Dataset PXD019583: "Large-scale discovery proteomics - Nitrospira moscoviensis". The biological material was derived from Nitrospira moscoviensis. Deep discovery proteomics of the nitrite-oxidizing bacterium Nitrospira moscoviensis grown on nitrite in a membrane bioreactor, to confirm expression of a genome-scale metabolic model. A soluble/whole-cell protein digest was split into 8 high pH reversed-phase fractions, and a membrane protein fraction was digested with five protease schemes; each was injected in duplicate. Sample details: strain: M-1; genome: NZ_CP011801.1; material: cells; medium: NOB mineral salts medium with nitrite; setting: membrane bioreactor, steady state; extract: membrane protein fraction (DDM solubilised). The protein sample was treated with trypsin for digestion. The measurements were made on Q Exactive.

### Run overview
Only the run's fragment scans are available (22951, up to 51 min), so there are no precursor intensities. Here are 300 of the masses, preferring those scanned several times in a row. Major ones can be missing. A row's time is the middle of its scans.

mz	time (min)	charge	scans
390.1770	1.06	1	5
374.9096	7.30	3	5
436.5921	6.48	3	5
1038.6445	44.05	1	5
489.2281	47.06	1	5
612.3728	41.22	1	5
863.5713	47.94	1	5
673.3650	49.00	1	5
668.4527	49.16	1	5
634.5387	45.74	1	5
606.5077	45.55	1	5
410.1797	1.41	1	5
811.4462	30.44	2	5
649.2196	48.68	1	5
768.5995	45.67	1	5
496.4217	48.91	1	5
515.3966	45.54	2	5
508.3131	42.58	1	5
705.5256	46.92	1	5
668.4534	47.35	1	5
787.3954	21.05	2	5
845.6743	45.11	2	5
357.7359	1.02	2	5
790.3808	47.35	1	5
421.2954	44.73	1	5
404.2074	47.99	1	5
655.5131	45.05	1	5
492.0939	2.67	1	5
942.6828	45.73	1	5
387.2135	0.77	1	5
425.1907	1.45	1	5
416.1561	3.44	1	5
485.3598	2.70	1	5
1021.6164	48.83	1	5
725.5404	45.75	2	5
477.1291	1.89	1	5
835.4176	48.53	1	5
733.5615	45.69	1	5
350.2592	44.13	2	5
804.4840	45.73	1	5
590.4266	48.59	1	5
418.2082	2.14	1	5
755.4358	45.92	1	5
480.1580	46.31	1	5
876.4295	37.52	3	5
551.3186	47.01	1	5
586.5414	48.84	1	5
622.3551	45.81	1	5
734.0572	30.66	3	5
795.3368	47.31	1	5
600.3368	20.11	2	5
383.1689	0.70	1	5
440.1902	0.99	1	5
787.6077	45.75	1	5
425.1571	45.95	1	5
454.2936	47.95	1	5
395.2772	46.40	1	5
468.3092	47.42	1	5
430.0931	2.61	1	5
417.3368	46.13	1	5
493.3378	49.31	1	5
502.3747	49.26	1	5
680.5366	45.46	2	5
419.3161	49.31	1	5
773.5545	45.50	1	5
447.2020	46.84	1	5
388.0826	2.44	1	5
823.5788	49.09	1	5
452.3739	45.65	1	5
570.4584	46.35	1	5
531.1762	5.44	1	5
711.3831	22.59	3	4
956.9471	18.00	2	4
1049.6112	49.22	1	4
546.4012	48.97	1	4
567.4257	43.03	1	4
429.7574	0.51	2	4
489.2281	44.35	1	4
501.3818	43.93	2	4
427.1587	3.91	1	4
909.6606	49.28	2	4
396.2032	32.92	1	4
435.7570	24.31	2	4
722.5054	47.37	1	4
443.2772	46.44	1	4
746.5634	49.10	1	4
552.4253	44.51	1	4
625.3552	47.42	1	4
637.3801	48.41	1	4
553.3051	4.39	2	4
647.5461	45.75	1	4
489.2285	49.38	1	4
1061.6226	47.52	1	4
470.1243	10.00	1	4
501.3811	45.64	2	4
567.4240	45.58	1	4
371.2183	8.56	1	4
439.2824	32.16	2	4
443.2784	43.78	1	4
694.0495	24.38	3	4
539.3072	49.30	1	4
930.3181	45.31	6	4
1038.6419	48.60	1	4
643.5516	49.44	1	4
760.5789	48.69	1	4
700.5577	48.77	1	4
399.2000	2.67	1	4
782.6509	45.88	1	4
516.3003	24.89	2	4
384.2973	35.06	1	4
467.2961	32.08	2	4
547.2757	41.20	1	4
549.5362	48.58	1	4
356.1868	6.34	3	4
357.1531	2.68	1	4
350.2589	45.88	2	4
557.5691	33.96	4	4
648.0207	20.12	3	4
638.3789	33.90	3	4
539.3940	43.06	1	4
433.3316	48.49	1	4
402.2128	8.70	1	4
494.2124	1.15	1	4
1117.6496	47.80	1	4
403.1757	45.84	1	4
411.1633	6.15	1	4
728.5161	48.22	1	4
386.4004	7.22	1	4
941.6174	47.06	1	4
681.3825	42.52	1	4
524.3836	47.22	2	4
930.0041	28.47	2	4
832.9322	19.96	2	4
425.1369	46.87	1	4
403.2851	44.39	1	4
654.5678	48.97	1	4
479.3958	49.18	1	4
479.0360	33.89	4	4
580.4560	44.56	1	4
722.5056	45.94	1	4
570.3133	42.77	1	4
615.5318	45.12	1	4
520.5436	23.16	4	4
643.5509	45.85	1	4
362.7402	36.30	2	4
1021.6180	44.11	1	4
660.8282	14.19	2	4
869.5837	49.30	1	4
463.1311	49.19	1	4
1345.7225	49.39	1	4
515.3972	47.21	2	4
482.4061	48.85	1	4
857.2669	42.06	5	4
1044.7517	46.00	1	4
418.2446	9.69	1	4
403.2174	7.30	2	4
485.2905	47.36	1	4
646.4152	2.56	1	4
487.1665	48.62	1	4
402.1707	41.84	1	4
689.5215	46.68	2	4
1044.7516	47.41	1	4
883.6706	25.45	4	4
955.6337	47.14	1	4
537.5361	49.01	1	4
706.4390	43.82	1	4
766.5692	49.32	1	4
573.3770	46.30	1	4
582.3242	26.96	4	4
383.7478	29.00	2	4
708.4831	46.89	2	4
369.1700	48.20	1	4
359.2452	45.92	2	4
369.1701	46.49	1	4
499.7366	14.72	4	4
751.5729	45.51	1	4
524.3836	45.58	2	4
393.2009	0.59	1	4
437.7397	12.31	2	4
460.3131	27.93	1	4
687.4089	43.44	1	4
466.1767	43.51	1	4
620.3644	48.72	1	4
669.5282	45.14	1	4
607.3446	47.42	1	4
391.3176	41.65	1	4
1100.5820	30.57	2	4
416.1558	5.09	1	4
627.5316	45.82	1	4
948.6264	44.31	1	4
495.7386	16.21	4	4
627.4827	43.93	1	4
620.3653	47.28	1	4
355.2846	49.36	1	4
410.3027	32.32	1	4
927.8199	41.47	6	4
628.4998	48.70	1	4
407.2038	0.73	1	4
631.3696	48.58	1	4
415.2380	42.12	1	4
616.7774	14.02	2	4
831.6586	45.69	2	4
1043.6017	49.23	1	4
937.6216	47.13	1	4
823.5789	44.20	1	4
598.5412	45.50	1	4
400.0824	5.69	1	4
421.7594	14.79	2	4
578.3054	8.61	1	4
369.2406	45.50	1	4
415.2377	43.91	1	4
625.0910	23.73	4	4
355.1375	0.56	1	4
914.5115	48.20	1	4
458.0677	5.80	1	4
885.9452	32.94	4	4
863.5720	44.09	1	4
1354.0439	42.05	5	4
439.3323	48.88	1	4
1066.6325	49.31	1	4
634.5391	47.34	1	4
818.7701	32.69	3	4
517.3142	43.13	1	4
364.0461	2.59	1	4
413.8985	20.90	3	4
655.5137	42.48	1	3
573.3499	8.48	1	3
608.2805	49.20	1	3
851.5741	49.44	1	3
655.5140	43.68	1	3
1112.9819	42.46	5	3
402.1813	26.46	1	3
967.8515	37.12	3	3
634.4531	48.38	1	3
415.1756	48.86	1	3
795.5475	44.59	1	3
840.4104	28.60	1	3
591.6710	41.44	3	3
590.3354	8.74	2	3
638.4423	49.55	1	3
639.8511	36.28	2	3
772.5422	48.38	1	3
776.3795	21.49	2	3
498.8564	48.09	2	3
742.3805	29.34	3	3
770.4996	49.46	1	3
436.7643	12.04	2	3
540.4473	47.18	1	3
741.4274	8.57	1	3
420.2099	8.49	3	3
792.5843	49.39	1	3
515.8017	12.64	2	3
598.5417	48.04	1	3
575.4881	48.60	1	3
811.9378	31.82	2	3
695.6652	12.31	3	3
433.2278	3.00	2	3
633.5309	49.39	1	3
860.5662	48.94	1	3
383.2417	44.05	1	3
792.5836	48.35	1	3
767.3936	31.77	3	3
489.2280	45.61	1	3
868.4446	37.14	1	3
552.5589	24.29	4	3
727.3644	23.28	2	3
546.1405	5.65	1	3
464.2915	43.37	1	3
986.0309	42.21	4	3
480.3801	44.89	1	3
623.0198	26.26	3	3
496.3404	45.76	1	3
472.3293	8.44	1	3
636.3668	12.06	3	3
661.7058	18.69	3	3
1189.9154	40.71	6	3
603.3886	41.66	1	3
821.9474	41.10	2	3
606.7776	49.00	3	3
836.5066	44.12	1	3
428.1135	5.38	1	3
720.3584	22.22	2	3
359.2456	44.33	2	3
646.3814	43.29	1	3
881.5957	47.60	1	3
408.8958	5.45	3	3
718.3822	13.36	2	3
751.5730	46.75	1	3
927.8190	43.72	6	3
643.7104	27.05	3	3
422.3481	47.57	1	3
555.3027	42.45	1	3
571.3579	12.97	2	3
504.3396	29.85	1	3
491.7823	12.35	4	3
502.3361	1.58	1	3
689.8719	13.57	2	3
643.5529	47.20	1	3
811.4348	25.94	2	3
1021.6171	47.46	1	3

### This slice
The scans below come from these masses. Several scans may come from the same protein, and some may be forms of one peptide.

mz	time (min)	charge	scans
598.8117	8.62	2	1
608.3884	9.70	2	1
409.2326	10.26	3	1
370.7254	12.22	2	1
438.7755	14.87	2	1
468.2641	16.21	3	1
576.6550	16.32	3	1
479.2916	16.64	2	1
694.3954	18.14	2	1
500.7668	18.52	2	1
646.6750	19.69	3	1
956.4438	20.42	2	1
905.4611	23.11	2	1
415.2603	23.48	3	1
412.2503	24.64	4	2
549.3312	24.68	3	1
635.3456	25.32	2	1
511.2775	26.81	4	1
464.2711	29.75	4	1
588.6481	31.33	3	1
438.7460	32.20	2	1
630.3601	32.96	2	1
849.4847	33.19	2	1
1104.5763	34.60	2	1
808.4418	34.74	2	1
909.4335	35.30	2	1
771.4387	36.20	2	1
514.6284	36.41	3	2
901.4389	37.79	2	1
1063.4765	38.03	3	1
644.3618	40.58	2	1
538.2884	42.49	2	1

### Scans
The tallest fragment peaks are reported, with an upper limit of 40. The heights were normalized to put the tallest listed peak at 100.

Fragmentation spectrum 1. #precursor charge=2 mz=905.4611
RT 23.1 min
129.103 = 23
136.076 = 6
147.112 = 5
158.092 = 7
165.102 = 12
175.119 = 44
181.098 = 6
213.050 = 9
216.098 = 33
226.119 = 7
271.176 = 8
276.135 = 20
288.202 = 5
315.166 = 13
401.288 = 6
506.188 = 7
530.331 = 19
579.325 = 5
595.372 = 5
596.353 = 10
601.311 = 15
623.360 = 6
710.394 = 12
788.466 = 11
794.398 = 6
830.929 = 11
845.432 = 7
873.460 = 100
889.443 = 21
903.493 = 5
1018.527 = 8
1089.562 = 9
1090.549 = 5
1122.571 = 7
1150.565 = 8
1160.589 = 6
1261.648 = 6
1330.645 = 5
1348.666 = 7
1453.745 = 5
Peak assignments: 873.46 precursor-CH4SO²⁺, 175.12 y1, 216.10 int. GTG, 276.14 b2, 710.39 y6-CH4SO, 596.35 y5-CH4SO, 1150.57 b10, 271.18 y2-NH3, 1122.57 a10, 158.09 y1-NH3, 794.40 b7, 288.20 y2
What it could be:
* FQFGTGRLENPM[+15.9949]QIR: 0.90
Protein: Large ribosomal subunit protein uL29 (rpmC, A0A0K2GAK8)

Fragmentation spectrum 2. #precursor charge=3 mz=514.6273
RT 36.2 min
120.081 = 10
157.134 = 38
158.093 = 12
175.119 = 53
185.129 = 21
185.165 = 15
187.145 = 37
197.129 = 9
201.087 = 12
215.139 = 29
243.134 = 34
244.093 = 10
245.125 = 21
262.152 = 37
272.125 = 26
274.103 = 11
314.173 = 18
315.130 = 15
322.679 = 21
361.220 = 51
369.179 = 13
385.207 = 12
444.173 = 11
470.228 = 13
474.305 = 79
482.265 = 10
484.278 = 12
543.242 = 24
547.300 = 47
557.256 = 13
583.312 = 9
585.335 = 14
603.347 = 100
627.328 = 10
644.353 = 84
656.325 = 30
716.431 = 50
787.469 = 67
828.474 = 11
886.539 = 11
Peak assignments: 603.35 y5, 474.31 y4, 787.47 y7, 175.12 y1, 361.22 y3, 716.43 y6, 157.13 int. AI-CO, 262.15 y2, 243.13 int. EL, 656.33 b7, 215.14 int. EL-CO, 272.13 b3, 543.24 b6, 245.13 y2-NH3, 185.13 int. AI, 314.17 int. AEL, 315.13 int. GDAA, 585.34 y5-H2O, 158.09 y1-NH3, 385.21 int. AAEL, 201.09 int. AE, 886.54 y8, 244.09 int. GDA
What it could be:
* VGDAAELVAIELVSR: 0.90
Protein: Large ribosomal subunit protein bL17 (rplQ, A0A0K2GAN0)

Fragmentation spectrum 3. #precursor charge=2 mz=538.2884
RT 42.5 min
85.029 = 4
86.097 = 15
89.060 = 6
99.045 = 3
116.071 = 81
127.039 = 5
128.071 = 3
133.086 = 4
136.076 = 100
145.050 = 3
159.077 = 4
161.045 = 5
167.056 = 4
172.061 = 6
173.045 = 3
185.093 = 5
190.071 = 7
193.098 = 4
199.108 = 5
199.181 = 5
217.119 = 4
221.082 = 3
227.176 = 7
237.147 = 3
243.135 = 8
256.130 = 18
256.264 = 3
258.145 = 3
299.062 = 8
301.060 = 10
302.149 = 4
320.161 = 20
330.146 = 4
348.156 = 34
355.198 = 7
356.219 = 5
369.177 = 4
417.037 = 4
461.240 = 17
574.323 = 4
Peak assignments: 136.08 imm. Y, 116.07 y1, 348.16 b3, 320.16 a3, 256.13 y3-H2O, 461.24 b4, 86.10 imm. L/I, 243.14 int. LE, 227.18 int. LL, 355.20 y4-H2O, 356.22 int. LLE, 199.11 y2-H2O, 185.09 b2, 199.18 int. LL-CO, 217.12 y2, 574.32 b5, 159.08 int. GT, 330.15 b3-H2O, 128.07 b1, 258.15 int. VGT
What it could be:
* [+27.9949]-VGYLLEVGTP: 0.90
Protein: 50S ribosomal protein L30 (rpmD, A0A0K2GAL7)

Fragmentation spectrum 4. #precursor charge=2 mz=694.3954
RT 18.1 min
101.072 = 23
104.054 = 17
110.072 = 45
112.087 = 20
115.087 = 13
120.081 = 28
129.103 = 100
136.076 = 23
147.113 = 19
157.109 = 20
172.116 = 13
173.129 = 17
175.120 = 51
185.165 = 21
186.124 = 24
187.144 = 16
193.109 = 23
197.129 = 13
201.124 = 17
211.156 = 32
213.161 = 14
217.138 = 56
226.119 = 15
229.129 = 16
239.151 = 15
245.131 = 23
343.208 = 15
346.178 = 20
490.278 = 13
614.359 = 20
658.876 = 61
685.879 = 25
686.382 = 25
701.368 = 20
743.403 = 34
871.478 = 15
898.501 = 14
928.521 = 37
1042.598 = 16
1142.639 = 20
Peak assignments: 217.14 a2, 175.12 y1, 928.52 y9, 743.40 y7, 245.13 b2, 346.18 b3, 157.11 y1-H2O, 614.36 y6, 112.09 imm. R-NH3, 1142.64 y11, 104.05 imm. M, 229.13 y2-NH3, 343.21 y3
What it could be:
* MITLGKEGTLPAR at M+1: 0.99
Protein: Large ribosomal subunit protein bL17 (rplQ, A0A0K2GAN0)

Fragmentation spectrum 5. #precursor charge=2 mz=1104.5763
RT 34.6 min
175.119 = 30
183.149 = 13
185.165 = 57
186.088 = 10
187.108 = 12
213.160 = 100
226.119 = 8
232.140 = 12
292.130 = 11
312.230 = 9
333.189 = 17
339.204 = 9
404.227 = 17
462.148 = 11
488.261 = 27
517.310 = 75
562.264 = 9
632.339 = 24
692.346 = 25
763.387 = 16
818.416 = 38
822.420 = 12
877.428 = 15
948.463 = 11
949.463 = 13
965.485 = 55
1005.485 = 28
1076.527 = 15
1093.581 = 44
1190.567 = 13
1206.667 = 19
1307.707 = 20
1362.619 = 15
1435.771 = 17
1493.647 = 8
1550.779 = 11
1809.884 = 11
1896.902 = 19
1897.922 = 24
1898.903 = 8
Peak assignments: 213.16 b2, 517.31 y5, 185.17 a2, 965.49 y8, 1093.58 y9, 818.42 y7, 175.12 y1, 632.34 y6, 1307.71 y11, 1206.67 y10, 1896.90 y17, 1435.77 y12, 333.19 y3, 404.23 y4, 232.14 y2, 187.11 int. VS, 1550.78 y13, 948.46 y8-NH3, 1809.88 y16, 312.23 b3, 562.26 int. FWDL
What it could be:
* VLVSGSDDQTIKFWDLATGR: 0.99
Protein: Uncharacterized protein (NITMOv2_3628, A0A0K2GGD6)

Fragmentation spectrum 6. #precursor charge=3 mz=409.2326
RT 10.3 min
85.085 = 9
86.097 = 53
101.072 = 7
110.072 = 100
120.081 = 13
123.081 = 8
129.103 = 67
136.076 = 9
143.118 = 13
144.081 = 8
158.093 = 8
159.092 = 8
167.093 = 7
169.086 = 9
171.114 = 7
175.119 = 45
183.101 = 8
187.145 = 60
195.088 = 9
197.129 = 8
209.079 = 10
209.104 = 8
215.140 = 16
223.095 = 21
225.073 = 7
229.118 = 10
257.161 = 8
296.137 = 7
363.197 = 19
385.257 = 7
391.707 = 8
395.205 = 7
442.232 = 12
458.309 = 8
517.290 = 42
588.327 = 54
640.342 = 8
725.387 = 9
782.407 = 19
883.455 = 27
Peak assignments: 110.07 imm. H, 187.15 int. TL-CO, 588.33 y5, 86.10 imm. L/I, 175.12 y1, 517.29 y4, 883.46 y8, 363.20 y6²⁺, 782.41 y7, 215.14 int. TL, 442.23 y8²⁺, 725.39 y6, 195.09 int. GH, 257.16 y2-NH3, 391.71 y7²⁺, 197.13 int. TL-H2O, 209.10 int. HA, 159.09 imm. W, 158.09 y1-NH3, 296.14 int. TGH, 167.09 int. GH-CO
What it could be:
* KTLTGHAGWVR: 0.99
Protein: Uncharacterized protein (NITMOv2_3628, A0A0K2GGD6)

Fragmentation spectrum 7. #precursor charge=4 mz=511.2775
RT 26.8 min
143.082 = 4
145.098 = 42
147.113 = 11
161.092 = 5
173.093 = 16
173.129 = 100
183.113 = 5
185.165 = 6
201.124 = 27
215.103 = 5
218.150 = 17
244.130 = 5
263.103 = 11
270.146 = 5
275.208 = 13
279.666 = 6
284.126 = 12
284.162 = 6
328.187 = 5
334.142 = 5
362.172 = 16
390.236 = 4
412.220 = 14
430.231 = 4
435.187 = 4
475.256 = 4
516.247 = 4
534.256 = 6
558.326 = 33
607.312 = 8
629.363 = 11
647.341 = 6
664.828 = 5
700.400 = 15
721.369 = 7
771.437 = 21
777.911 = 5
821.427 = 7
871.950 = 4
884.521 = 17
Peak assignments: 173.13 a2, 201.12 b2, 218.15 y2, 147.11 y1, 607.31 y10²⁺, 821.43 y14²⁺, 721.37 y12²⁺, 664.83 y11²⁺, 183.11 b2-H2O, 777.91 y13²⁺, 871.95 y15²⁺, 430.23 y4-H2O
What it could be:
* SLVTSLLDHERIETTEAK: 0.99
Protein: Large ribosomal subunit protein bL17 (rplQ, A0A0K2GAN0)
Apparently also in the isolation window: TAFDVILAAAPADKK/3 at m/z 510.96, with 173.09 b2, 275.21 y2, 390.24 y3, 435.19 b4, 534.26 b5, 558.33 y5, 629.36 y6, 647.34 b6, 700.40 y7, 771.44 y8, 884.52 y9

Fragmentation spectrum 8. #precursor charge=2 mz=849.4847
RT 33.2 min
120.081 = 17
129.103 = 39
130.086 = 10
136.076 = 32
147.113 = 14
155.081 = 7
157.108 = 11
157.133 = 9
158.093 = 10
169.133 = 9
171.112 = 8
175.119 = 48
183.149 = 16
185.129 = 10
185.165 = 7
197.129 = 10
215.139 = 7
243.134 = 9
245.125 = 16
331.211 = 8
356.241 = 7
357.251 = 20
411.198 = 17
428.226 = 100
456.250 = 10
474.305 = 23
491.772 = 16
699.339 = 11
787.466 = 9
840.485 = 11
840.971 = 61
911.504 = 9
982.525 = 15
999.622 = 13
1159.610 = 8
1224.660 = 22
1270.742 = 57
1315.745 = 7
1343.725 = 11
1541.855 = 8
Compared with scan 2, this peptide measures about 156.09 Da heavier. The peaks in common include that scan's y1, y4 and y7. Shifted by that mass: scan 2's b3 to 428.23 (b4 here), b6 to 699.34 (b7 here).
Peak assignments: 428.23 b4, 840.97 precursor-NH3²⁺, 1270.74 y12, 175.12 y1, 474.31 y4, 1224.66 b12, 411.20 b4-NH3, 245.13 y2-NH3, 491.77 b10²⁺, 982.53 b10, 999.62 y9, 840.49 precursor-H2O²⁺, 699.34 b7, 157.11 y1-H2O, 456.25 b9²⁺, 158.09 y1-NH3, 185.13 int. AI, 157.13 int. AI-CO, 787.47 y7, 911.50 b9, 243.13 int. EL, 171.11 int. VA, 1541.86 y15, 215.14 int. EL-CO
What it could be:
* RVGDAAELVAIELVSR: 0.90
Protein: Large ribosomal subunit protein bL17 (rplQ, A0A0K2GAN0)

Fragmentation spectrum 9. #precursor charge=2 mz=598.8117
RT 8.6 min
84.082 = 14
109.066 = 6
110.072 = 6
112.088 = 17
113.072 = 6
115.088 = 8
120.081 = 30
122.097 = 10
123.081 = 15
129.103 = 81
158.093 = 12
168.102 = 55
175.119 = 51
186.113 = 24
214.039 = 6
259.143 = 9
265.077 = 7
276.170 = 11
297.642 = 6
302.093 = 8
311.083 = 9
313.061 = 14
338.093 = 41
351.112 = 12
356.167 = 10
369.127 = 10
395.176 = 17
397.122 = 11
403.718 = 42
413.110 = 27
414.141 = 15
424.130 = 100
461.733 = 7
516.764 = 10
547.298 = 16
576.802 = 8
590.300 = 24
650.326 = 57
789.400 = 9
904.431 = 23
Peak assignments: 650.33 y6, 175.12 y1, 403.72 y7²⁺, 120.08 imm. F, 590.30 precursor-NH3²⁺, 904.43 b8-NH3, 112.09 imm. R-NH3, 547.30 b4, 84.08 imm. K-NH3, 158.09 y1-NH3, 276.17 b2, 516.76 y9-NH3²⁺, 789.40 y7-NH3, 259.14 b2-NH3
What it could be:
* FKDRPGGYTR: 0.90
Protein: Large ribosomal subunit protein bL17 (rplQ, A0A0K2GAN0)

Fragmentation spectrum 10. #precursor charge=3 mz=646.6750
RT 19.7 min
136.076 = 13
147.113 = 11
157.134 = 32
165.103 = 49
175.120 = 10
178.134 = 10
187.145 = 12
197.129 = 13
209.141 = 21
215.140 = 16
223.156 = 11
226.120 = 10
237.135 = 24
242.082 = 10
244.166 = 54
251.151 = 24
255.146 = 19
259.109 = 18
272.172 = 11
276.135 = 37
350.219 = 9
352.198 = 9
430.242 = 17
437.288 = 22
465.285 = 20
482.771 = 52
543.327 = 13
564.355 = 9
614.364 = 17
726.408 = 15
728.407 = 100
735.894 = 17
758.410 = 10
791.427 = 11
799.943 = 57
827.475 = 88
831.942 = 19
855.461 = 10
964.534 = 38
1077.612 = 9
Peak assignments: 799.94 y14-CH4SO²⁺, 276.14 b2, 831.94 y14²⁺, 259.11 b2-NH3, 726.41 y13-CH4SO²⁺, 147.11 y1, 758.41 y13²⁺
What it could be:
* FQFGTGRLENPM[+15.9949]QIRK: 0.60
Protein: Large ribosomal subunit protein uL29 (rpmC, A0A0K2GAK8), if the peptide is right

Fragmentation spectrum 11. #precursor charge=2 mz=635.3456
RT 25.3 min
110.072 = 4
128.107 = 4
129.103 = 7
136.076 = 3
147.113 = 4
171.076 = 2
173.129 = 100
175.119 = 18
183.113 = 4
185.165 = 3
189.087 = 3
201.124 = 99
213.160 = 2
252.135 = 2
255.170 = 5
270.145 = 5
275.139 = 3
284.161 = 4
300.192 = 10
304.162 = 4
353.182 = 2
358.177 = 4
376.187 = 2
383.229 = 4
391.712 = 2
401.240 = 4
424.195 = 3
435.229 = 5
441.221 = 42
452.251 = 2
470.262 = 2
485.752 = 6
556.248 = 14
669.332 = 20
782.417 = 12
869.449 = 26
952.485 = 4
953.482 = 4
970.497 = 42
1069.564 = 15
Compared with scan 7, this peptide measures about 772.40 Da lighter. Shared peaks include that scan's b2. Shifted by that mass, divided by the ion's charge: scan 7's y13²⁺ to 391.71 (y6²⁺ here), y14²⁺ to 435.23 (y7²⁺ here), y15²⁺ to 485.75 (y8²⁺ here).
Peak assignments: 173.13 a2, 201.12 b2, 441.22 y3, 970.50 y8, 869.45 y7, 669.33 y5, 175.12 y1, 1069.56 y9, 556.25 y4, 782.42 y6, 300.19 b3, 485.75 y8²⁺, 435.23 y7²⁺, 383.23 b4-H2O, 401.24 b4, 110.07 imm. H, 953.48 y8-H2O+i, 304.16 y2, 952.49 y8-H2O, 183.11 b2-H2O, 185.17 int. LV-CO, 424.20 y3-NH3, 189.09 int. TS, 470.26 b5-H2O, 391.71 y6²⁺, 171.08 int. TS-H2O, 213.16 int. LV
What it could be:
* SLVTSLLDHER: 0.99
Protein: Large ribosomal subunit protein bL17 (rplQ, A0A0K2GAN0)

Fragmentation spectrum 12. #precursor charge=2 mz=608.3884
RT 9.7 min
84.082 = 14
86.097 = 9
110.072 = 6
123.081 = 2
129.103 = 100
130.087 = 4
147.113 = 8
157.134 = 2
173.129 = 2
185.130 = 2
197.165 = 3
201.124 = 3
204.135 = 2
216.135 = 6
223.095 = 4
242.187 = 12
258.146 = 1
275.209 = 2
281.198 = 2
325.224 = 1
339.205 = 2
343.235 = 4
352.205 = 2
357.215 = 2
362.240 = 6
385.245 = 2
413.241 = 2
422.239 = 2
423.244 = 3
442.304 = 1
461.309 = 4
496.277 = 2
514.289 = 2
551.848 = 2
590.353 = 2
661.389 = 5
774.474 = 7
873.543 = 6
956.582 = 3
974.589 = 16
Peak assignments: 129.10 y1-H2O, 974.59 y9, 84.08 imm. K-NH3, 242.19 b2, 86.10 imm. L/I, 147.11 y1, 774.47 y7, 873.54 y8, 362.24 y3, 661.39 y6, 461.31 y4, 343.24 b3, 130.09 y1-NH3, 956.58 y9-H2O, 551.85 y10²⁺, 275.21 y2, 413.24 int. VIAE, 385.25 int. TVIA, 590.35 y5, 325.22 b3-H2O, 442.30 b4
What it could be:
* IKTVIAEVSKK: 0.99
Protein: Large ribosomal subunit protein uL29 (rpmC, A0A0K2GAK8)

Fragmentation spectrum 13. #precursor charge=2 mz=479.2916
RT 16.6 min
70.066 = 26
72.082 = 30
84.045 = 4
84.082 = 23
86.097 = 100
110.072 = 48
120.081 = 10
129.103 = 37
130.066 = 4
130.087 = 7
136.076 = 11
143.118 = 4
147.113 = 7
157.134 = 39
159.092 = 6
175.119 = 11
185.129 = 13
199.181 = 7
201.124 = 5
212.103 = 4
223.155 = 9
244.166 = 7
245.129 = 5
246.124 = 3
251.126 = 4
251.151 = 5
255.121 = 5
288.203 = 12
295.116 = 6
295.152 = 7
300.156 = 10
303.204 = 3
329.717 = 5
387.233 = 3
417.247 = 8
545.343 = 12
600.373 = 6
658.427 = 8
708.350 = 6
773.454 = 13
Peak assignments: 86.10 imm. L/I, 157.13 a2, 84.08 imm. K-NH3, 773.45 y6, 185.13 b2, 288.20 y2, 545.34 y4, 175.12 y1, 300.16 b3, 658.43 y5, 417.25 y3, 329.72 y5²⁺, 84.05 imm. E-H2O, 387.23 y6²⁺
What it could be:
* ALDLKELR: 0.99
Protein: Large ribosomal subunit protein uL29 (rpmC, A0A0K2GAK8)

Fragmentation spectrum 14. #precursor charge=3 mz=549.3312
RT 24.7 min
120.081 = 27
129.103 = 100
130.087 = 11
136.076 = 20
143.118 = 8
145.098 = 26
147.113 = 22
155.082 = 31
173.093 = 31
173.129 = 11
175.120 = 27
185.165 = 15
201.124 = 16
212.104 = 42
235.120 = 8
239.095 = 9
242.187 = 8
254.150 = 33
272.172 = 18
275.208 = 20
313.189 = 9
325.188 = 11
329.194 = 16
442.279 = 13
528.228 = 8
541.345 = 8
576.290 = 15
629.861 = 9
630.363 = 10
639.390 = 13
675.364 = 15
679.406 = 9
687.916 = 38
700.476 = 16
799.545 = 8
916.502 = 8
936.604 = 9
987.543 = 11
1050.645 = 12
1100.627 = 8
Peak assignments: 129.10 y1-H2O, 687.92 y12²⁺, 254.15 b3-H2O, 155.08 b2-H2O, 173.09 b2, 145.10 a2, 147.11 y1, 275.21 y2, 700.48 y6, 576.29 int. PNINH, 675.36 int. PNINHV, 639.39 y11²⁺, 1050.65 y9, 325.19 int. PNI, 130.09 y1-NH3, 679.41 y12-NH3²⁺, 936.60 y8, 313.19 int. LQA, 799.55 y7
What it could be:
* ATVPNINHVLQALKK: 0.99
Protein: Appr-1-p processing enzyme family protein (NITMOv2_0033, A0A0K2G7B8)

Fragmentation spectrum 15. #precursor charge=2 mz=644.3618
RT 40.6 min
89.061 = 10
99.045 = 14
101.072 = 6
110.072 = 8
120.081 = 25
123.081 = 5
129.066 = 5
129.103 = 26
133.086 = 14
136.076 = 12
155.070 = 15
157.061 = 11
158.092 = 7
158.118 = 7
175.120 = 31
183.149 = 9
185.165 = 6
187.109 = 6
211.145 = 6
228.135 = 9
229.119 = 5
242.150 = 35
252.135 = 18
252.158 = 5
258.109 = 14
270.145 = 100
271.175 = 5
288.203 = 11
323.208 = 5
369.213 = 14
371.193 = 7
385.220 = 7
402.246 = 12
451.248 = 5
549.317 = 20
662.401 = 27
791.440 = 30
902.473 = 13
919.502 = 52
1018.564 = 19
Peak assignments: 270.15 b2, 919.50 y7, 242.15 a2, 175.12 y1, 791.44 y6, 662.40 y5, 120.08 imm. F, 549.32 y4, 1018.56 y8, 252.14 b2-H2O, 258.11 int. QE, 369.21 b3, 902.47 y7-NH3, 402.25 y3, 157.06 b1, 288.20 y2, 228.14 int. VQ, 385.22 y3-NH3, 371.19 int. QEL, 158.09 y1-NH3, 101.07 imm. Q, 451.25 y7-H2O²⁺, 129.07 a1, 271.18 y2-NH3
What it could be:
* [+27.9949]-QLVQELFNLR: 0.90
Protein: Large ribosomal subunit protein uL29 (rpmC, A0A0K2GAK8)

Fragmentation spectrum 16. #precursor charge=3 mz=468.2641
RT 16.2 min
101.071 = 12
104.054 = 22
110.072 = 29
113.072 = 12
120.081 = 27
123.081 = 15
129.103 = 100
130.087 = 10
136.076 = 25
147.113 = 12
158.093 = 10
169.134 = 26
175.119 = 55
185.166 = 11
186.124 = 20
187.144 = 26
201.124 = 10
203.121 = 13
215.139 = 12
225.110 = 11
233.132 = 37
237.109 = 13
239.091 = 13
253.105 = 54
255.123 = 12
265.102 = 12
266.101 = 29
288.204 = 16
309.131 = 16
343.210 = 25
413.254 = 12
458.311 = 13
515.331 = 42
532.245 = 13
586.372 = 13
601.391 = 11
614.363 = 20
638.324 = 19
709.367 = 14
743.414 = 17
Peak assignments: 175.12 y1, 233.13 a2, 343.21 y3, 104.05 imm. M, 614.36 y6, 743.41 y7, 158.09 y1-NH3
What it could be:
* M[+15.9949]ITLGKEGTLPAR: 0.90
Protein: Large ribosomal subunit protein bL17 (rplQ, A0A0K2GAN0)

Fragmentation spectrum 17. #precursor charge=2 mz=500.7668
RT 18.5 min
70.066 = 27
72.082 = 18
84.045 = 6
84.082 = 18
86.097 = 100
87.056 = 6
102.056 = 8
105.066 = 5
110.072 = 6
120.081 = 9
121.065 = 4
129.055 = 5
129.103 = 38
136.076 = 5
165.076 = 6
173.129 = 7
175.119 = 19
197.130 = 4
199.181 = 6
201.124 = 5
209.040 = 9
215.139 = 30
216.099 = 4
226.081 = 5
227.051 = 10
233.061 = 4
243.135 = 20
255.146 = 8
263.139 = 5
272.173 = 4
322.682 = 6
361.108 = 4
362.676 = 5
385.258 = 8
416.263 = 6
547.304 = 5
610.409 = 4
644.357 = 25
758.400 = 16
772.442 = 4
Peak assignments: 86.10 imm. L/I, 215.14 a2, 70.07 imm. P, 644.36 y5, 243.14 b2, 175.12 y1, 758.40 y6, 102.06 imm. E, 322.68 y5²⁺, 87.06 imm. N, 416.26 y3, 84.05 imm. E-H2O, 547.30 y4
What it could be:
* LENPMQIR: 0.99
Protein: Large ribosomal subunit protein uL29 (rpmC, A0A0K2GAK8)

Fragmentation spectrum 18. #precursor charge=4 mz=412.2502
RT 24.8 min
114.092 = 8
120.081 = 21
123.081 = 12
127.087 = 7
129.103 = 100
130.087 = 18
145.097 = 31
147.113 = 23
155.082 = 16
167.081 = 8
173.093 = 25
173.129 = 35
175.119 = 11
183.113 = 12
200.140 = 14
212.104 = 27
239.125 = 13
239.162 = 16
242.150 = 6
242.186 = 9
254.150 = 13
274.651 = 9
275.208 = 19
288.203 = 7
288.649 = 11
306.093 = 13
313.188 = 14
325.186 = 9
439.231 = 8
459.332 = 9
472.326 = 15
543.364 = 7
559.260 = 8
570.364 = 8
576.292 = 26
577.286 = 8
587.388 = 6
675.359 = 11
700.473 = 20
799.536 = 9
The same neutral mass as scan 14, at another charge and at about the same time. Shared peaks include that scan's b2, y1, y2, y6 and y7.
Peak assignments: 129.10 y1-H2O, 145.10 a2, 576.29 int. PNINH, 173.09 b2, 147.11 y1, 700.47 y6, 275.21 y2, 130.09 y1-NH3, 155.08 b2-H2O, 313.19 int. LQA, 254.15 b3-H2O, 675.36 int. PNINHV, 799.54 y7, 459.33 y4, 325.19 int. PNI, 570.36 y5-NH3, 439.23 int. PNIN, 587.39 y5
What it could be:
* ATVPNINHVLQALKK: 0.99
Protein: Appr-1-p processing enzyme family protein (NITMOv2_0033, A0A0K2G7B8)

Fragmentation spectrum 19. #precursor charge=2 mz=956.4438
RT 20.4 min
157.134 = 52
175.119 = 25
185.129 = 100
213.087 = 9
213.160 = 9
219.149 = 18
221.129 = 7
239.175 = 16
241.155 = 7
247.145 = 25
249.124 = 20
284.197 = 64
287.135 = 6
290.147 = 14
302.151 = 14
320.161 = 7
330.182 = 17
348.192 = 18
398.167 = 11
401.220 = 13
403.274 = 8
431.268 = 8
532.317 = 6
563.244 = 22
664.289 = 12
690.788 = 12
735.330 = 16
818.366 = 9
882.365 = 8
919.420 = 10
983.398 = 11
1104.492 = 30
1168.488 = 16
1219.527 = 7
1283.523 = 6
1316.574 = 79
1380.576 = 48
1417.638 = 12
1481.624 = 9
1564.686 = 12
Peak assignments: 185.13 b2, 1316.57 y13-CH4SO, 284.20 b3, 157.13 a2, 1380.58 y13, 1104.49 y11-CH4SO, 247.15 int. VF, 175.12 y1, 563.24 y5, 249.12 int. FT, 348.19 int. VFT, 219.15 int. VF-CO, 330.18 int. VFT-H2O, 1168.49 y11, 735.33 y7, 290.15 y2, 690.79 y13²⁺, 1564.69 y15-CH4SO, 664.29 y6, 398.17 int. PDGQ, 919.42 y9-CH4SO, 213.16 int. IV, 213.09 int. PD, 818.37 y8-CH4SO, 1481.62 y14, 882.37 y8, 431.27 b4, 403.27 a4, 221.13 int. FT-CO, 1219.53 y12-CH4SO, 287.14 int. GQT, 532.32 b5, 1283.52 y12
What it could be:
* AIVFTPDGQTM[+15.9949]ATGSEDR: 0.99
Protein: Uncharacterized protein (NITMOv2_3628, A0A0K2GGD6)

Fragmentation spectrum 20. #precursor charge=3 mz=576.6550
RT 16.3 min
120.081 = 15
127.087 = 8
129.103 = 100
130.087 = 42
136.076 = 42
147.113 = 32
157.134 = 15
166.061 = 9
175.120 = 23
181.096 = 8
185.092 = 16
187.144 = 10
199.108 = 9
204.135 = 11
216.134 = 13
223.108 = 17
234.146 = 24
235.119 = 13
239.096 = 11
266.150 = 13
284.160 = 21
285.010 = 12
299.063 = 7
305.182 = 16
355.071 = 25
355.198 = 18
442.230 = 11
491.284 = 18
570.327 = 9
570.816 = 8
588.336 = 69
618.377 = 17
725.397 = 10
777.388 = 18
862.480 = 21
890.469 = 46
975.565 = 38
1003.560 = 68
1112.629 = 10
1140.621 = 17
Peak assignments: 129.10 y1-H2O, 588.34 y6, 1003.56 b9, 890.47 b8, 136.08 imm. Y, 130.09 y1-NH3, 975.57 a9, 147.11 y1, 234.15 y2, 862.48 a8, 284.16 int. PSV, 777.39 b7, 491.28 y5, 355.20 int. PSVA, 1140.62 b10, 305.18 y3, 185.09 int. PS, 157.13 a2, 235.12 int. HP, 266.15 int. PSV-H2O, 216.13 y2-H2O, 442.23 int. PSVAS, 725.40 y7, 1112.63 a10, 570.33 y6-H2O, 570.82 b10²⁺
What it could be:
* AIYRGESLIHPSVASK: 0.99
Protein: Transcriptional regulatory protein LiaR (liaR, A0A0K2G7I0)

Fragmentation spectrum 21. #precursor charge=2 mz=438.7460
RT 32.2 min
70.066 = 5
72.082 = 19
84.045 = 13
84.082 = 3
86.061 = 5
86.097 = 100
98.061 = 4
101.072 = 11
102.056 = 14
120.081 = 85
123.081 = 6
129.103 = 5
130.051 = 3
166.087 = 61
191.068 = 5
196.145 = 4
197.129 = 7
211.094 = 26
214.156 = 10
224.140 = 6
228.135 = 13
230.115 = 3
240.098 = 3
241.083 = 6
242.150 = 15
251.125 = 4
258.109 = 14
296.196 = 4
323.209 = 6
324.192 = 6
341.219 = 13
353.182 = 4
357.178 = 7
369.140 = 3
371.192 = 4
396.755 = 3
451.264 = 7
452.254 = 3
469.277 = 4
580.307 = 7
Peak assignments: 86.10 imm. L/I, 120.08 imm. F, 166.09 y1, 72.08 imm. V, 242.15 b2, 102.06 imm. E, 258.11 int. QE, 84.05 imm. E-H2O, 341.22 b3, 228.14 int. VQ, 101.07 a1, 214.16 a2, 357.18 int. VQE, 451.26 b4-H2O, 580.31 b5-H2O, 324.19 b3-NH3, 224.14 b2-H2O, 323.21 b3-H2O, 469.28 b4, 353.18 int. QEL-H2O, 371.19 int. QEL, 452.25 b4-NH3, 240.10 int. QE-H2O, 230.12 int. QE-CO
What it could be:
* QLVQELF: 0.90
Protein: Large ribosomal subunit protein uL29 (rpmC, A0A0K2GAK8)

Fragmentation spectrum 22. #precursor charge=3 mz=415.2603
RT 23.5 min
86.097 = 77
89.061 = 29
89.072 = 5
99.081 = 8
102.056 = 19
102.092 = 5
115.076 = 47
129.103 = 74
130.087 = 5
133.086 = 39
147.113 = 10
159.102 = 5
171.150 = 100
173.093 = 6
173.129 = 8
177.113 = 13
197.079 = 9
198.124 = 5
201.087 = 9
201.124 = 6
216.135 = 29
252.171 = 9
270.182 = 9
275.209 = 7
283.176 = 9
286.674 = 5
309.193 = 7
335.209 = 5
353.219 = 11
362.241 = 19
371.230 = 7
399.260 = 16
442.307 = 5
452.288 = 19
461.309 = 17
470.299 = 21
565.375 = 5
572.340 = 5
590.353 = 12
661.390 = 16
Against scan 12, the neutral mass is about 28.00 Da heavier. Recurring here: that scan's y1, y2, y3, y4, y5 and y6. Shifted by that mass: scan 12's b2 to 270.18, b3 to 371.23, b4 to 470.30.
Peak assignments: 86.10 imm. L/I, 129.10 y1-H2O, 470.30 b4, 362.24 y3, 452.29 b4-H2O, 102.06 imm. E, 461.31 y4, 661.39 y6, 177.11 b3-H2O²⁺, 590.35 y5, 353.22 b3-H2O, 147.11 y1, 252.17 b2-H2O, 270.18 b2, 275.21 y2, 371.23 b3, 572.34 y5-H2O, 130.09 y1-NH3, 286.67 y5-H2O²⁺, 442.31 a4, 565.38 b5-H2O
What it could be:
* [+27.9949]-IKTVIAEVSKK: 0.90
Protein: Large ribosomal subunit protein uL29 (rpmC, A0A0K2GAK8)

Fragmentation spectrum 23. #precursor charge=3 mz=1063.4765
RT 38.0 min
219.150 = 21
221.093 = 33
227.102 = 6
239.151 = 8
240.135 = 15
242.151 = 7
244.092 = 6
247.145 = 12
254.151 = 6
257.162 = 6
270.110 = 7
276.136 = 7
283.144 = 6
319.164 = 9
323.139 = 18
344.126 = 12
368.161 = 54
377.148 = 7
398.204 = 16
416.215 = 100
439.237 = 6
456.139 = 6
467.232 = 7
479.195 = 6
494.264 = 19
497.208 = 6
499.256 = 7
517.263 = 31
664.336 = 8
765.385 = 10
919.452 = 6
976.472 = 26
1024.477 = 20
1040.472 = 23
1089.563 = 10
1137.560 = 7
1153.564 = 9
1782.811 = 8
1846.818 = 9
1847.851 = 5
Peak assignments: 416.22 y4, 368.16 b3, 221.09 b2, 517.26 y5, 976.47 y10-CH4SO, 1040.47 y10, 219.15 int. FV-CO, 398.20 y4-H2O, 247.15 int. FV, 344.13 int. PMD, 765.39 y7, 1089.56 y11-CH4SO, 319.16 y3, 1153.56 y11, 664.34 y6, 270.11 int. PDG, 499.26 y5-H2O, 467.23 b4, 377.15 int. DGGF, 242.15 int. IGA, 276.14 int. FQ, 919.45 y9-CH4SO, 257.16 int. QK, 439.24 a4, 497.21 int. M[+15.9949]TFT
What it could be:
* GYFVEDDGGFQKPMDYWIGAM[+15.9949]TFTPDGK: 0.50
* GYFVEDDGGFQKPM[+15.9949]DYWIGAMTFTPDGK: 0.40
These differ only in where the modification sits.
Protein: Uncharacterized protein (NITMOv2_3628, A0A0K2GGD6)

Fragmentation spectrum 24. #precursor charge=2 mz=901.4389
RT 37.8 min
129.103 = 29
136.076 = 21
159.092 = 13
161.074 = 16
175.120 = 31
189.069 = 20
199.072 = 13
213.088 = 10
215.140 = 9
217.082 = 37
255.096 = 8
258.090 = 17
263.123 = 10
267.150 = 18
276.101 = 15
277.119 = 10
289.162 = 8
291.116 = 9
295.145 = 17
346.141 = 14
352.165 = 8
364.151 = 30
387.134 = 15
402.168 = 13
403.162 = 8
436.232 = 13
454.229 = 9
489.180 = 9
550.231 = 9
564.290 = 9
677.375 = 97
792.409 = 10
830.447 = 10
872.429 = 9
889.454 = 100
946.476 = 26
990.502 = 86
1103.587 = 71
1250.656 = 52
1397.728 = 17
Peak assignments: 889.45 y7, 677.38 y5, 990.50 y8, 1103.59 y9, 1250.66 y10, 217.08 int. SE, 175.12 y1, 364.15 int. SEF, 189.07 b2, 267.15 int. FF-CO, 295.15 int. FF, 258.09 b3-H2O, 1397.73 y11, 161.07 a2, 387.13 b4-H2O, 276.10 b3, 346.14 int. SEF-H2O, 199.07 int. SE-H2O, 436.23 y3, 792.41 y6, 277.12 int. EF, 213.09 int. PD, 215.14 int. IT, 872.43 y7-NH3, 564.29 y4, 454.23 int. PDLQ, 289.16 y2
What it could be:
* GMSEFFITPDLQFNR: 0.99
Protein: Lipoprotein (NITMOv2_4581, A0A0K2GJC6)

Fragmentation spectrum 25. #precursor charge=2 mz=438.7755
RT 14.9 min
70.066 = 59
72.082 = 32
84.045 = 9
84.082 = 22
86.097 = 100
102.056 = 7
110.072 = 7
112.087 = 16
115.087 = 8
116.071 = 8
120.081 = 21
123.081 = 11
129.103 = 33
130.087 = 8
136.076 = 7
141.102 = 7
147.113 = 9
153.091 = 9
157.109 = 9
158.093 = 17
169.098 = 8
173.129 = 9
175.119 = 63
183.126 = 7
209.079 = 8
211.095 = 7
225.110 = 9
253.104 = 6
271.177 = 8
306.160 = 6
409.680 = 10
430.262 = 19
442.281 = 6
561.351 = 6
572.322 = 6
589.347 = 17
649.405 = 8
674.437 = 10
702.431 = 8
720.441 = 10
Peak assignments: 86.10 imm. L/I, 175.12 y1, 120.08 imm. F, 430.26 precursor-NH3²⁺, 158.09 y1-NH3, 589.35 b5, 112.09 imm. R-NH3, 674.44 a6, 720.44 y6, 157.11 y1-H2O, 271.18 y2-NH3, 702.43 b6, 649.41 y5, 561.35 a5, 442.28 b4, 572.32 b5-NH3
What it could be:
* RALTFLR: 0.99
Protein: Large ribosomal subunit protein bL17 (rplQ, A0A0K2GAN0)

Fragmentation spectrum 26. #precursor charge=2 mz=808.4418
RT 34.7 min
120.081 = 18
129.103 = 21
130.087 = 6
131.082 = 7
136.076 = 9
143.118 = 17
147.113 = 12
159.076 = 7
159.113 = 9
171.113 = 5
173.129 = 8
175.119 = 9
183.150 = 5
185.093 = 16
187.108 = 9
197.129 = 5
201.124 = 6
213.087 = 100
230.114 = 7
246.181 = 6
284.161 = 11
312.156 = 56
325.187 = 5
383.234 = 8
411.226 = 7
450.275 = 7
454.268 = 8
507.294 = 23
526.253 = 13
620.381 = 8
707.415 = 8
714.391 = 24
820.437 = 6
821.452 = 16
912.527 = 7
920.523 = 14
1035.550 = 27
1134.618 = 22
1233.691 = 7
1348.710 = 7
Peak assignments: 213.09 int. PD, 312.16 int. PDV, 1035.55 y10, 714.39 y14-H2O²⁺, 507.29 y5, 1134.62 y11, 129.10 y1-H2O, 120.08 imm. F, 143.12 a2, 821.45 y8, 185.09 int. PD-CO, 920.52 y9, 526.25 int. PDVVD, 147.11 y1, 173.13 int. SI-CO, 707.42 y7, 620.38 y6, 411.23 y8²⁺, 450.28 y4, 1233.69 y12, 1348.71 y13, 130.09 y1-NH3, 201.12 int. SI, 246.18 y2, 171.11 b2
What it could be:
* GLPDVVDVNSIGGFVK: 0.99
Protein: Cation efflux system protein CzcA (czcA, A0A0K2GDU9)

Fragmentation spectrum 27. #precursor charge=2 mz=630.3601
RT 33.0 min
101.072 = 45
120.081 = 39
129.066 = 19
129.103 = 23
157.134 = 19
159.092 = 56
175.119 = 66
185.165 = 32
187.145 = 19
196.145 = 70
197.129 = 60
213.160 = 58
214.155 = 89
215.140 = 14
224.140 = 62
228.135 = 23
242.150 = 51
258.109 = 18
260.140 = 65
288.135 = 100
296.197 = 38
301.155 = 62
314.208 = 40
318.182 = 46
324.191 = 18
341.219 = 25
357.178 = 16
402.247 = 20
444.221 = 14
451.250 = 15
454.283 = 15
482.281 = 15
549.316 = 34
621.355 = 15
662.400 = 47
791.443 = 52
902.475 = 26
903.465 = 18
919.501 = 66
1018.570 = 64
Relative to scan 15, the neutral mass is about 28.00 Da lighter. Shared peaks include scan 15's y1, y3, y4, y5, y6, y7 and y8. Shifted by that mass: scan 15's b3 to 341.22.
Peak assignments: 214.16 a2, 919.50 y7, 175.12 y1, 1018.57 y8, 224.14 b2-H2O, 213.16 int. LV, 791.44 y6, 242.15 b2, 662.40 y5, 101.07 a1, 120.08 imm. F, 549.32 y4, 185.17 int. LV-CO, 902.48 y7-NH3, 341.22 b3, 228.14 int. VQ, 402.25 y3, 258.11 int. QE, 324.19 b3-NH3, 357.18 int. VQE, 451.25 y7-H2O²⁺, 621.36 precursor-H2O²⁺
What it could be:
* QLVQELFNLR: 0.99
Protein: Large ribosomal subunit protein uL29 (rpmC, A0A0K2GAK8)

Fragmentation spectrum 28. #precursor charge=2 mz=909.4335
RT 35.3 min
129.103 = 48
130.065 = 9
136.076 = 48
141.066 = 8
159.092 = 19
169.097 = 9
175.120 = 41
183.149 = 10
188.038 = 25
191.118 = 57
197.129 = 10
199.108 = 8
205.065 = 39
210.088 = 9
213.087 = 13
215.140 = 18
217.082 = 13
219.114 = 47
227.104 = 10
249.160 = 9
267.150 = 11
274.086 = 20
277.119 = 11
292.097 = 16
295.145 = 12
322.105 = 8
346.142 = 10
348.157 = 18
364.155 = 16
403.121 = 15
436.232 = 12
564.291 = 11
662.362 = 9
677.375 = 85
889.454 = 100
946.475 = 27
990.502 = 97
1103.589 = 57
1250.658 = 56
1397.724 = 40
Relative to scan 24, this peptide measures about 15.99 Da heavier. Recurring here: that scan's y3, y4, y5, y7, y8, y9, y10 and y11. Shifted by that mass: scan 24's b2 to 205.07, b3 to 292.10.
Peak assignments: 889.45 y7, 990.50 y8, 677.38 y5, 1103.59 y9, 1250.66 y10, 175.12 y1, 1397.72 y11, 205.07 b2, 274.09 b3-H2O, 215.14 int. IT, 292.10 b3, 217.08 int. SE, 213.09 int. PD, 295.15 int. FF, 436.23 y3, 564.29 y4, 277.12 int. EF, 267.15 int. FF-CO, 197.13 int. IT-H2O, 199.11 int. TP, 141.07 b2-CH4SO
What it could be:
* GM[+15.9949]SEFFITPDLQFNR: 0.99
Protein: Lipoprotein (NITMOv2_4581, A0A0K2GJC6)

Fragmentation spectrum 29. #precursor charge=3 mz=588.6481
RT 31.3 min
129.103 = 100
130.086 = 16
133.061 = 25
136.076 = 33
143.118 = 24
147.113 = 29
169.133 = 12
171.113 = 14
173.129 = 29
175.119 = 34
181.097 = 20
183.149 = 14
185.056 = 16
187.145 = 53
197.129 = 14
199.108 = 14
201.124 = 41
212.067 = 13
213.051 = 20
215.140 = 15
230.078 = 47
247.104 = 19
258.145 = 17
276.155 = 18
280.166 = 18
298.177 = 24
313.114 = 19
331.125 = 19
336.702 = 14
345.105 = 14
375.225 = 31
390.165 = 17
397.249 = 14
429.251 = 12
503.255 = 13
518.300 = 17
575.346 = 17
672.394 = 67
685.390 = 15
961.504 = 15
Peak assignments: 129.10 y1-H2O, 672.39 y6, 230.08 b2, 375.23 y3, 147.11 y1, 298.18 int. PTV, 213.05 b2-NH3, 331.13 b3, 313.11 b3-H2O, 280.17 int. PTV-H2O, 276.16 y2, 518.30 int. KLFE, 258.15 y2-H2O, 575.35 y5, 130.09 y1-NH3, 685.39 b6, 961.50 b8, 397.25 int. PTVV, 336.70 y6²⁺, 212.07 b2-H2O
What it could be:
* DNTIKLFEMPTVVEK: 0.99
Protein: Uncharacterized protein (NITMOv2_3628, A0A0K2GGD6)

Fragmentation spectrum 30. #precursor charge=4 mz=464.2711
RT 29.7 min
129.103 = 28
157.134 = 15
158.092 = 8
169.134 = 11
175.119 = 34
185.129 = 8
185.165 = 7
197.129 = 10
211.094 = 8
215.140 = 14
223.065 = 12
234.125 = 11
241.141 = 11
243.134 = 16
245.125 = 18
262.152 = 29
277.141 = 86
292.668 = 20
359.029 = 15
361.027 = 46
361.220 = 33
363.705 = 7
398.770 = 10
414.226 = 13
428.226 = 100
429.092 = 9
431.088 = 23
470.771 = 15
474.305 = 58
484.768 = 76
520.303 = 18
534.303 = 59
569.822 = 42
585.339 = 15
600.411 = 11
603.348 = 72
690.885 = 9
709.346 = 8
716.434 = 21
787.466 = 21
Relative to scan 8, this peptide measures about 156.10 Da heavier. The peaks in common include scan 8's y1, y4 and y7. Shifted by that mass, divided by the ion's charge: that scan's b9²⁺ to 534.30 (b10²⁺ here), b10²⁺ to 569.82 (b11²⁺ here).
Peak assignments: 428.23 b8²⁺, 484.77 b9²⁺, 603.35 y5, 534.30 b10²⁺, 474.31 y4, 569.82 b11²⁺, 175.12 y1, 361.22 y3, 262.15 y2, 716.43 y6, 787.47 y7, 292.67 b5²⁺, 245.13 y2-NH3, 243.13 int. EL, 157.13 int. AI-CO, 585.34 y5-H2O, 215.14 int. EL-CO, 690.89 b13²⁺, 158.09 y1-NH3, 185.13 int. AI, 363.71 b7²⁺
What it could be:
* RRVGDAAELVAIELVSR: 0.99
Protein: Large ribosomal subunit protein bL17 (rplQ, A0A0K2GAN0)

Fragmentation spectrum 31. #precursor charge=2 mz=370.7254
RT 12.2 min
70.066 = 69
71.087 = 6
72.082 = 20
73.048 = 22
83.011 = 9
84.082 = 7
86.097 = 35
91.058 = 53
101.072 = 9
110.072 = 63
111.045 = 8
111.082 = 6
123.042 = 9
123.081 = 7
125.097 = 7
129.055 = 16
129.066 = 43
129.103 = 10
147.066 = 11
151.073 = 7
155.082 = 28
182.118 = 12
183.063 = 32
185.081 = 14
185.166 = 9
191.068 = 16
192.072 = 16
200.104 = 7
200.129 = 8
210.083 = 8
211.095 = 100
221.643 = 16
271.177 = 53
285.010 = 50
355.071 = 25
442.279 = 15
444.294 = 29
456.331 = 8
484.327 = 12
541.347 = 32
Peak assignments: 70.07 imm. P, 271.18 y5²⁺, 129.07 b2, 86.10 imm. L/I, 541.35 y5, 444.29 y4, 72.08 imm. V, 101.07 a2, 200.10 b3
What it could be:
* AGAPGIRV: 0.30
Protein: 50S ribosomal protein L30 (rpmD, A0A0K2GAL7), if the peptide is right

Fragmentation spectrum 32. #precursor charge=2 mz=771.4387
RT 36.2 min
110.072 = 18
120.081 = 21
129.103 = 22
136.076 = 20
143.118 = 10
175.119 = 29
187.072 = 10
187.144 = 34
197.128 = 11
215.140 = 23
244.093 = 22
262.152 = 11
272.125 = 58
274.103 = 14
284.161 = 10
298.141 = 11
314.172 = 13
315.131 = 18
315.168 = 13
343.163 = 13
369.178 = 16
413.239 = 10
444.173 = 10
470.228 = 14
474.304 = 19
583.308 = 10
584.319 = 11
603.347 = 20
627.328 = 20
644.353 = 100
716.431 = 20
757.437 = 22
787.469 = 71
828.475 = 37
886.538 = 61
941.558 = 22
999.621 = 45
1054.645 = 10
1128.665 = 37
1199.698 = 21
Same neutral mass as scan 2, in a different charge state and at about the same time. Recurring here: that scan's b3, y1, y2, y4, y5, y6, y7 and y8.
Peak assignments: 787.47 y7, 886.54 y8, 272.13 b3, 999.62 y9, 1128.67 y10, 175.12 y1, 244.09 int. GDA, 129.10 a2, 1199.70 y11, 603.35 y5, 716.43 y6, 474.30 y4, 315.13 int. GDAA, 315.17 a4, 314.17 int. AEL, 343.16 b4, 262.15 y2, 187.07 int. DA, 413.24 int. AELV
What it could be:
* VGDAAELVAIELVSR: 0.90
Protein: Large ribosomal subunit protein bL17 (rplQ, A0A0K2GAN0)

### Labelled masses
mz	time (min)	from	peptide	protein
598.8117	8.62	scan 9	FKDRPGGYTR	rplQ
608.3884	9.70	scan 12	IKTVIAEVSKK	rpmC
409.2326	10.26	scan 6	KTLTGHAGWVR	Uncharacterized protein (A0A0K2GGD6)
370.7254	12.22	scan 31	AGAPGIRV (only a guess)	rpmD, if the peptide is right
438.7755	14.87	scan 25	RALTFLR	rplQ
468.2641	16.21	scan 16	M[+15.9949]ITLGKEGTLPAR	rplQ
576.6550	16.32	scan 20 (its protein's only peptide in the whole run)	AIYRGESLIHPSVASK	liaR (rests on one peptide)
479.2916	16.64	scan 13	ALDLKELR	rpmC
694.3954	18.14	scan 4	MITLGKEGTLPAR at M+1	rplQ
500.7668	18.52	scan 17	LENPMQIR	rpmC
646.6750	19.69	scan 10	FQFGTGRLENPM[+15.9949]QIRK (uncertain)	rpmC, if the peptide is right
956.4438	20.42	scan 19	AIVFTPDGQTM[+15.9949]ATGSEDR	Uncharacterized protein (A0A0K2GGD6)
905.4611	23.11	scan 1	FQFGTGRLENPM[+15.9949]QIR	rpmC
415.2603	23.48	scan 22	[+27.9949]-IKTVIAEVSKK	rpmC
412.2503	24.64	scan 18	ATVPNINHVLQALKK	Appr-1-p processing enzyme family protein (A0A0K2G7B8)
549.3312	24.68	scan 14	ATVPNINHVLQALKK	Appr-1-p processing enzyme family protein (A0A0K2G7B8)
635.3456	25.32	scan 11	SLVTSLLDHER	rplQ
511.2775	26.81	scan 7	SLVTSLLDHERIETTEAK	rplQ
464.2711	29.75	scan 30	RRVGDAAELVAIELVSR	rplQ
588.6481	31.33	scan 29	DNTIKLFEMPTVVEK	Uncharacterized protein (A0A0K2GGD6)
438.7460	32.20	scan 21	QLVQELF	rpmC
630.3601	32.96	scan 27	QLVQELFNLR	rpmC
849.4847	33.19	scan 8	RVGDAAELVAIELVSR	rplQ
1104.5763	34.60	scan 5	VLVSGSDDQTIKFWDLATGR	Uncharacterized protein (A0A0K2GGD6)
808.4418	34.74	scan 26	GLPDVVDVNSIGGFVK	czcA
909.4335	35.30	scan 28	GM[+15.9949]SEFFITPDLQFNR	Lipoprotein (A0A0K2GJC6)
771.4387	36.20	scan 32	VGDAAELVAIELVSR	rplQ
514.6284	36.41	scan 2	VGDAAELVAIELVSR	rplQ
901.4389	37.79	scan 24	GMSEFFITPDLQFNR	Lipoprotein (A0A0K2GJC6)
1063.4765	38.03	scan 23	GYFVEDDGGFQKPMDYWIGAM[+15.9949]TFTPDGK (site uncertain)	Uncharacterized protein (A0A0K2GGD6)
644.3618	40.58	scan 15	[+27.9949]-QLVQELFNLR	rpmC
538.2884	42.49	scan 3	[+27.9949]-VGYLLEVGTP	rpmD

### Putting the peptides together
- Scans 1, 12, 13, 15, 17, 21, 22 and 27: 6 peptides of Large ribosomal subunit protein uL29 (rpmC, A0A0K2GAK8). These scans cover residues 2-9, 22-46 and 55-65 of its 72 residues. Scan 10 may belong here too.
- Scans 2, 4, 7, 8, 9, 11, 16, 25, 30 and 32: 8 peptides of Large ribosomal subunit protein bL17 (rplQ, A0A0K2GAN0). These scans cover residues 23-40, 51-63, 65-71, 87-96 and 102-118 of its 142 residues.
- Scans 5, 6, 19, 23 and 29: 5 peptides of Uncharacterized protein (NITMOv2_3628, A0A0K2GGD6). These scans cover residues 94-111, 233-260, 268-293 and 303-322 of its 366 residues.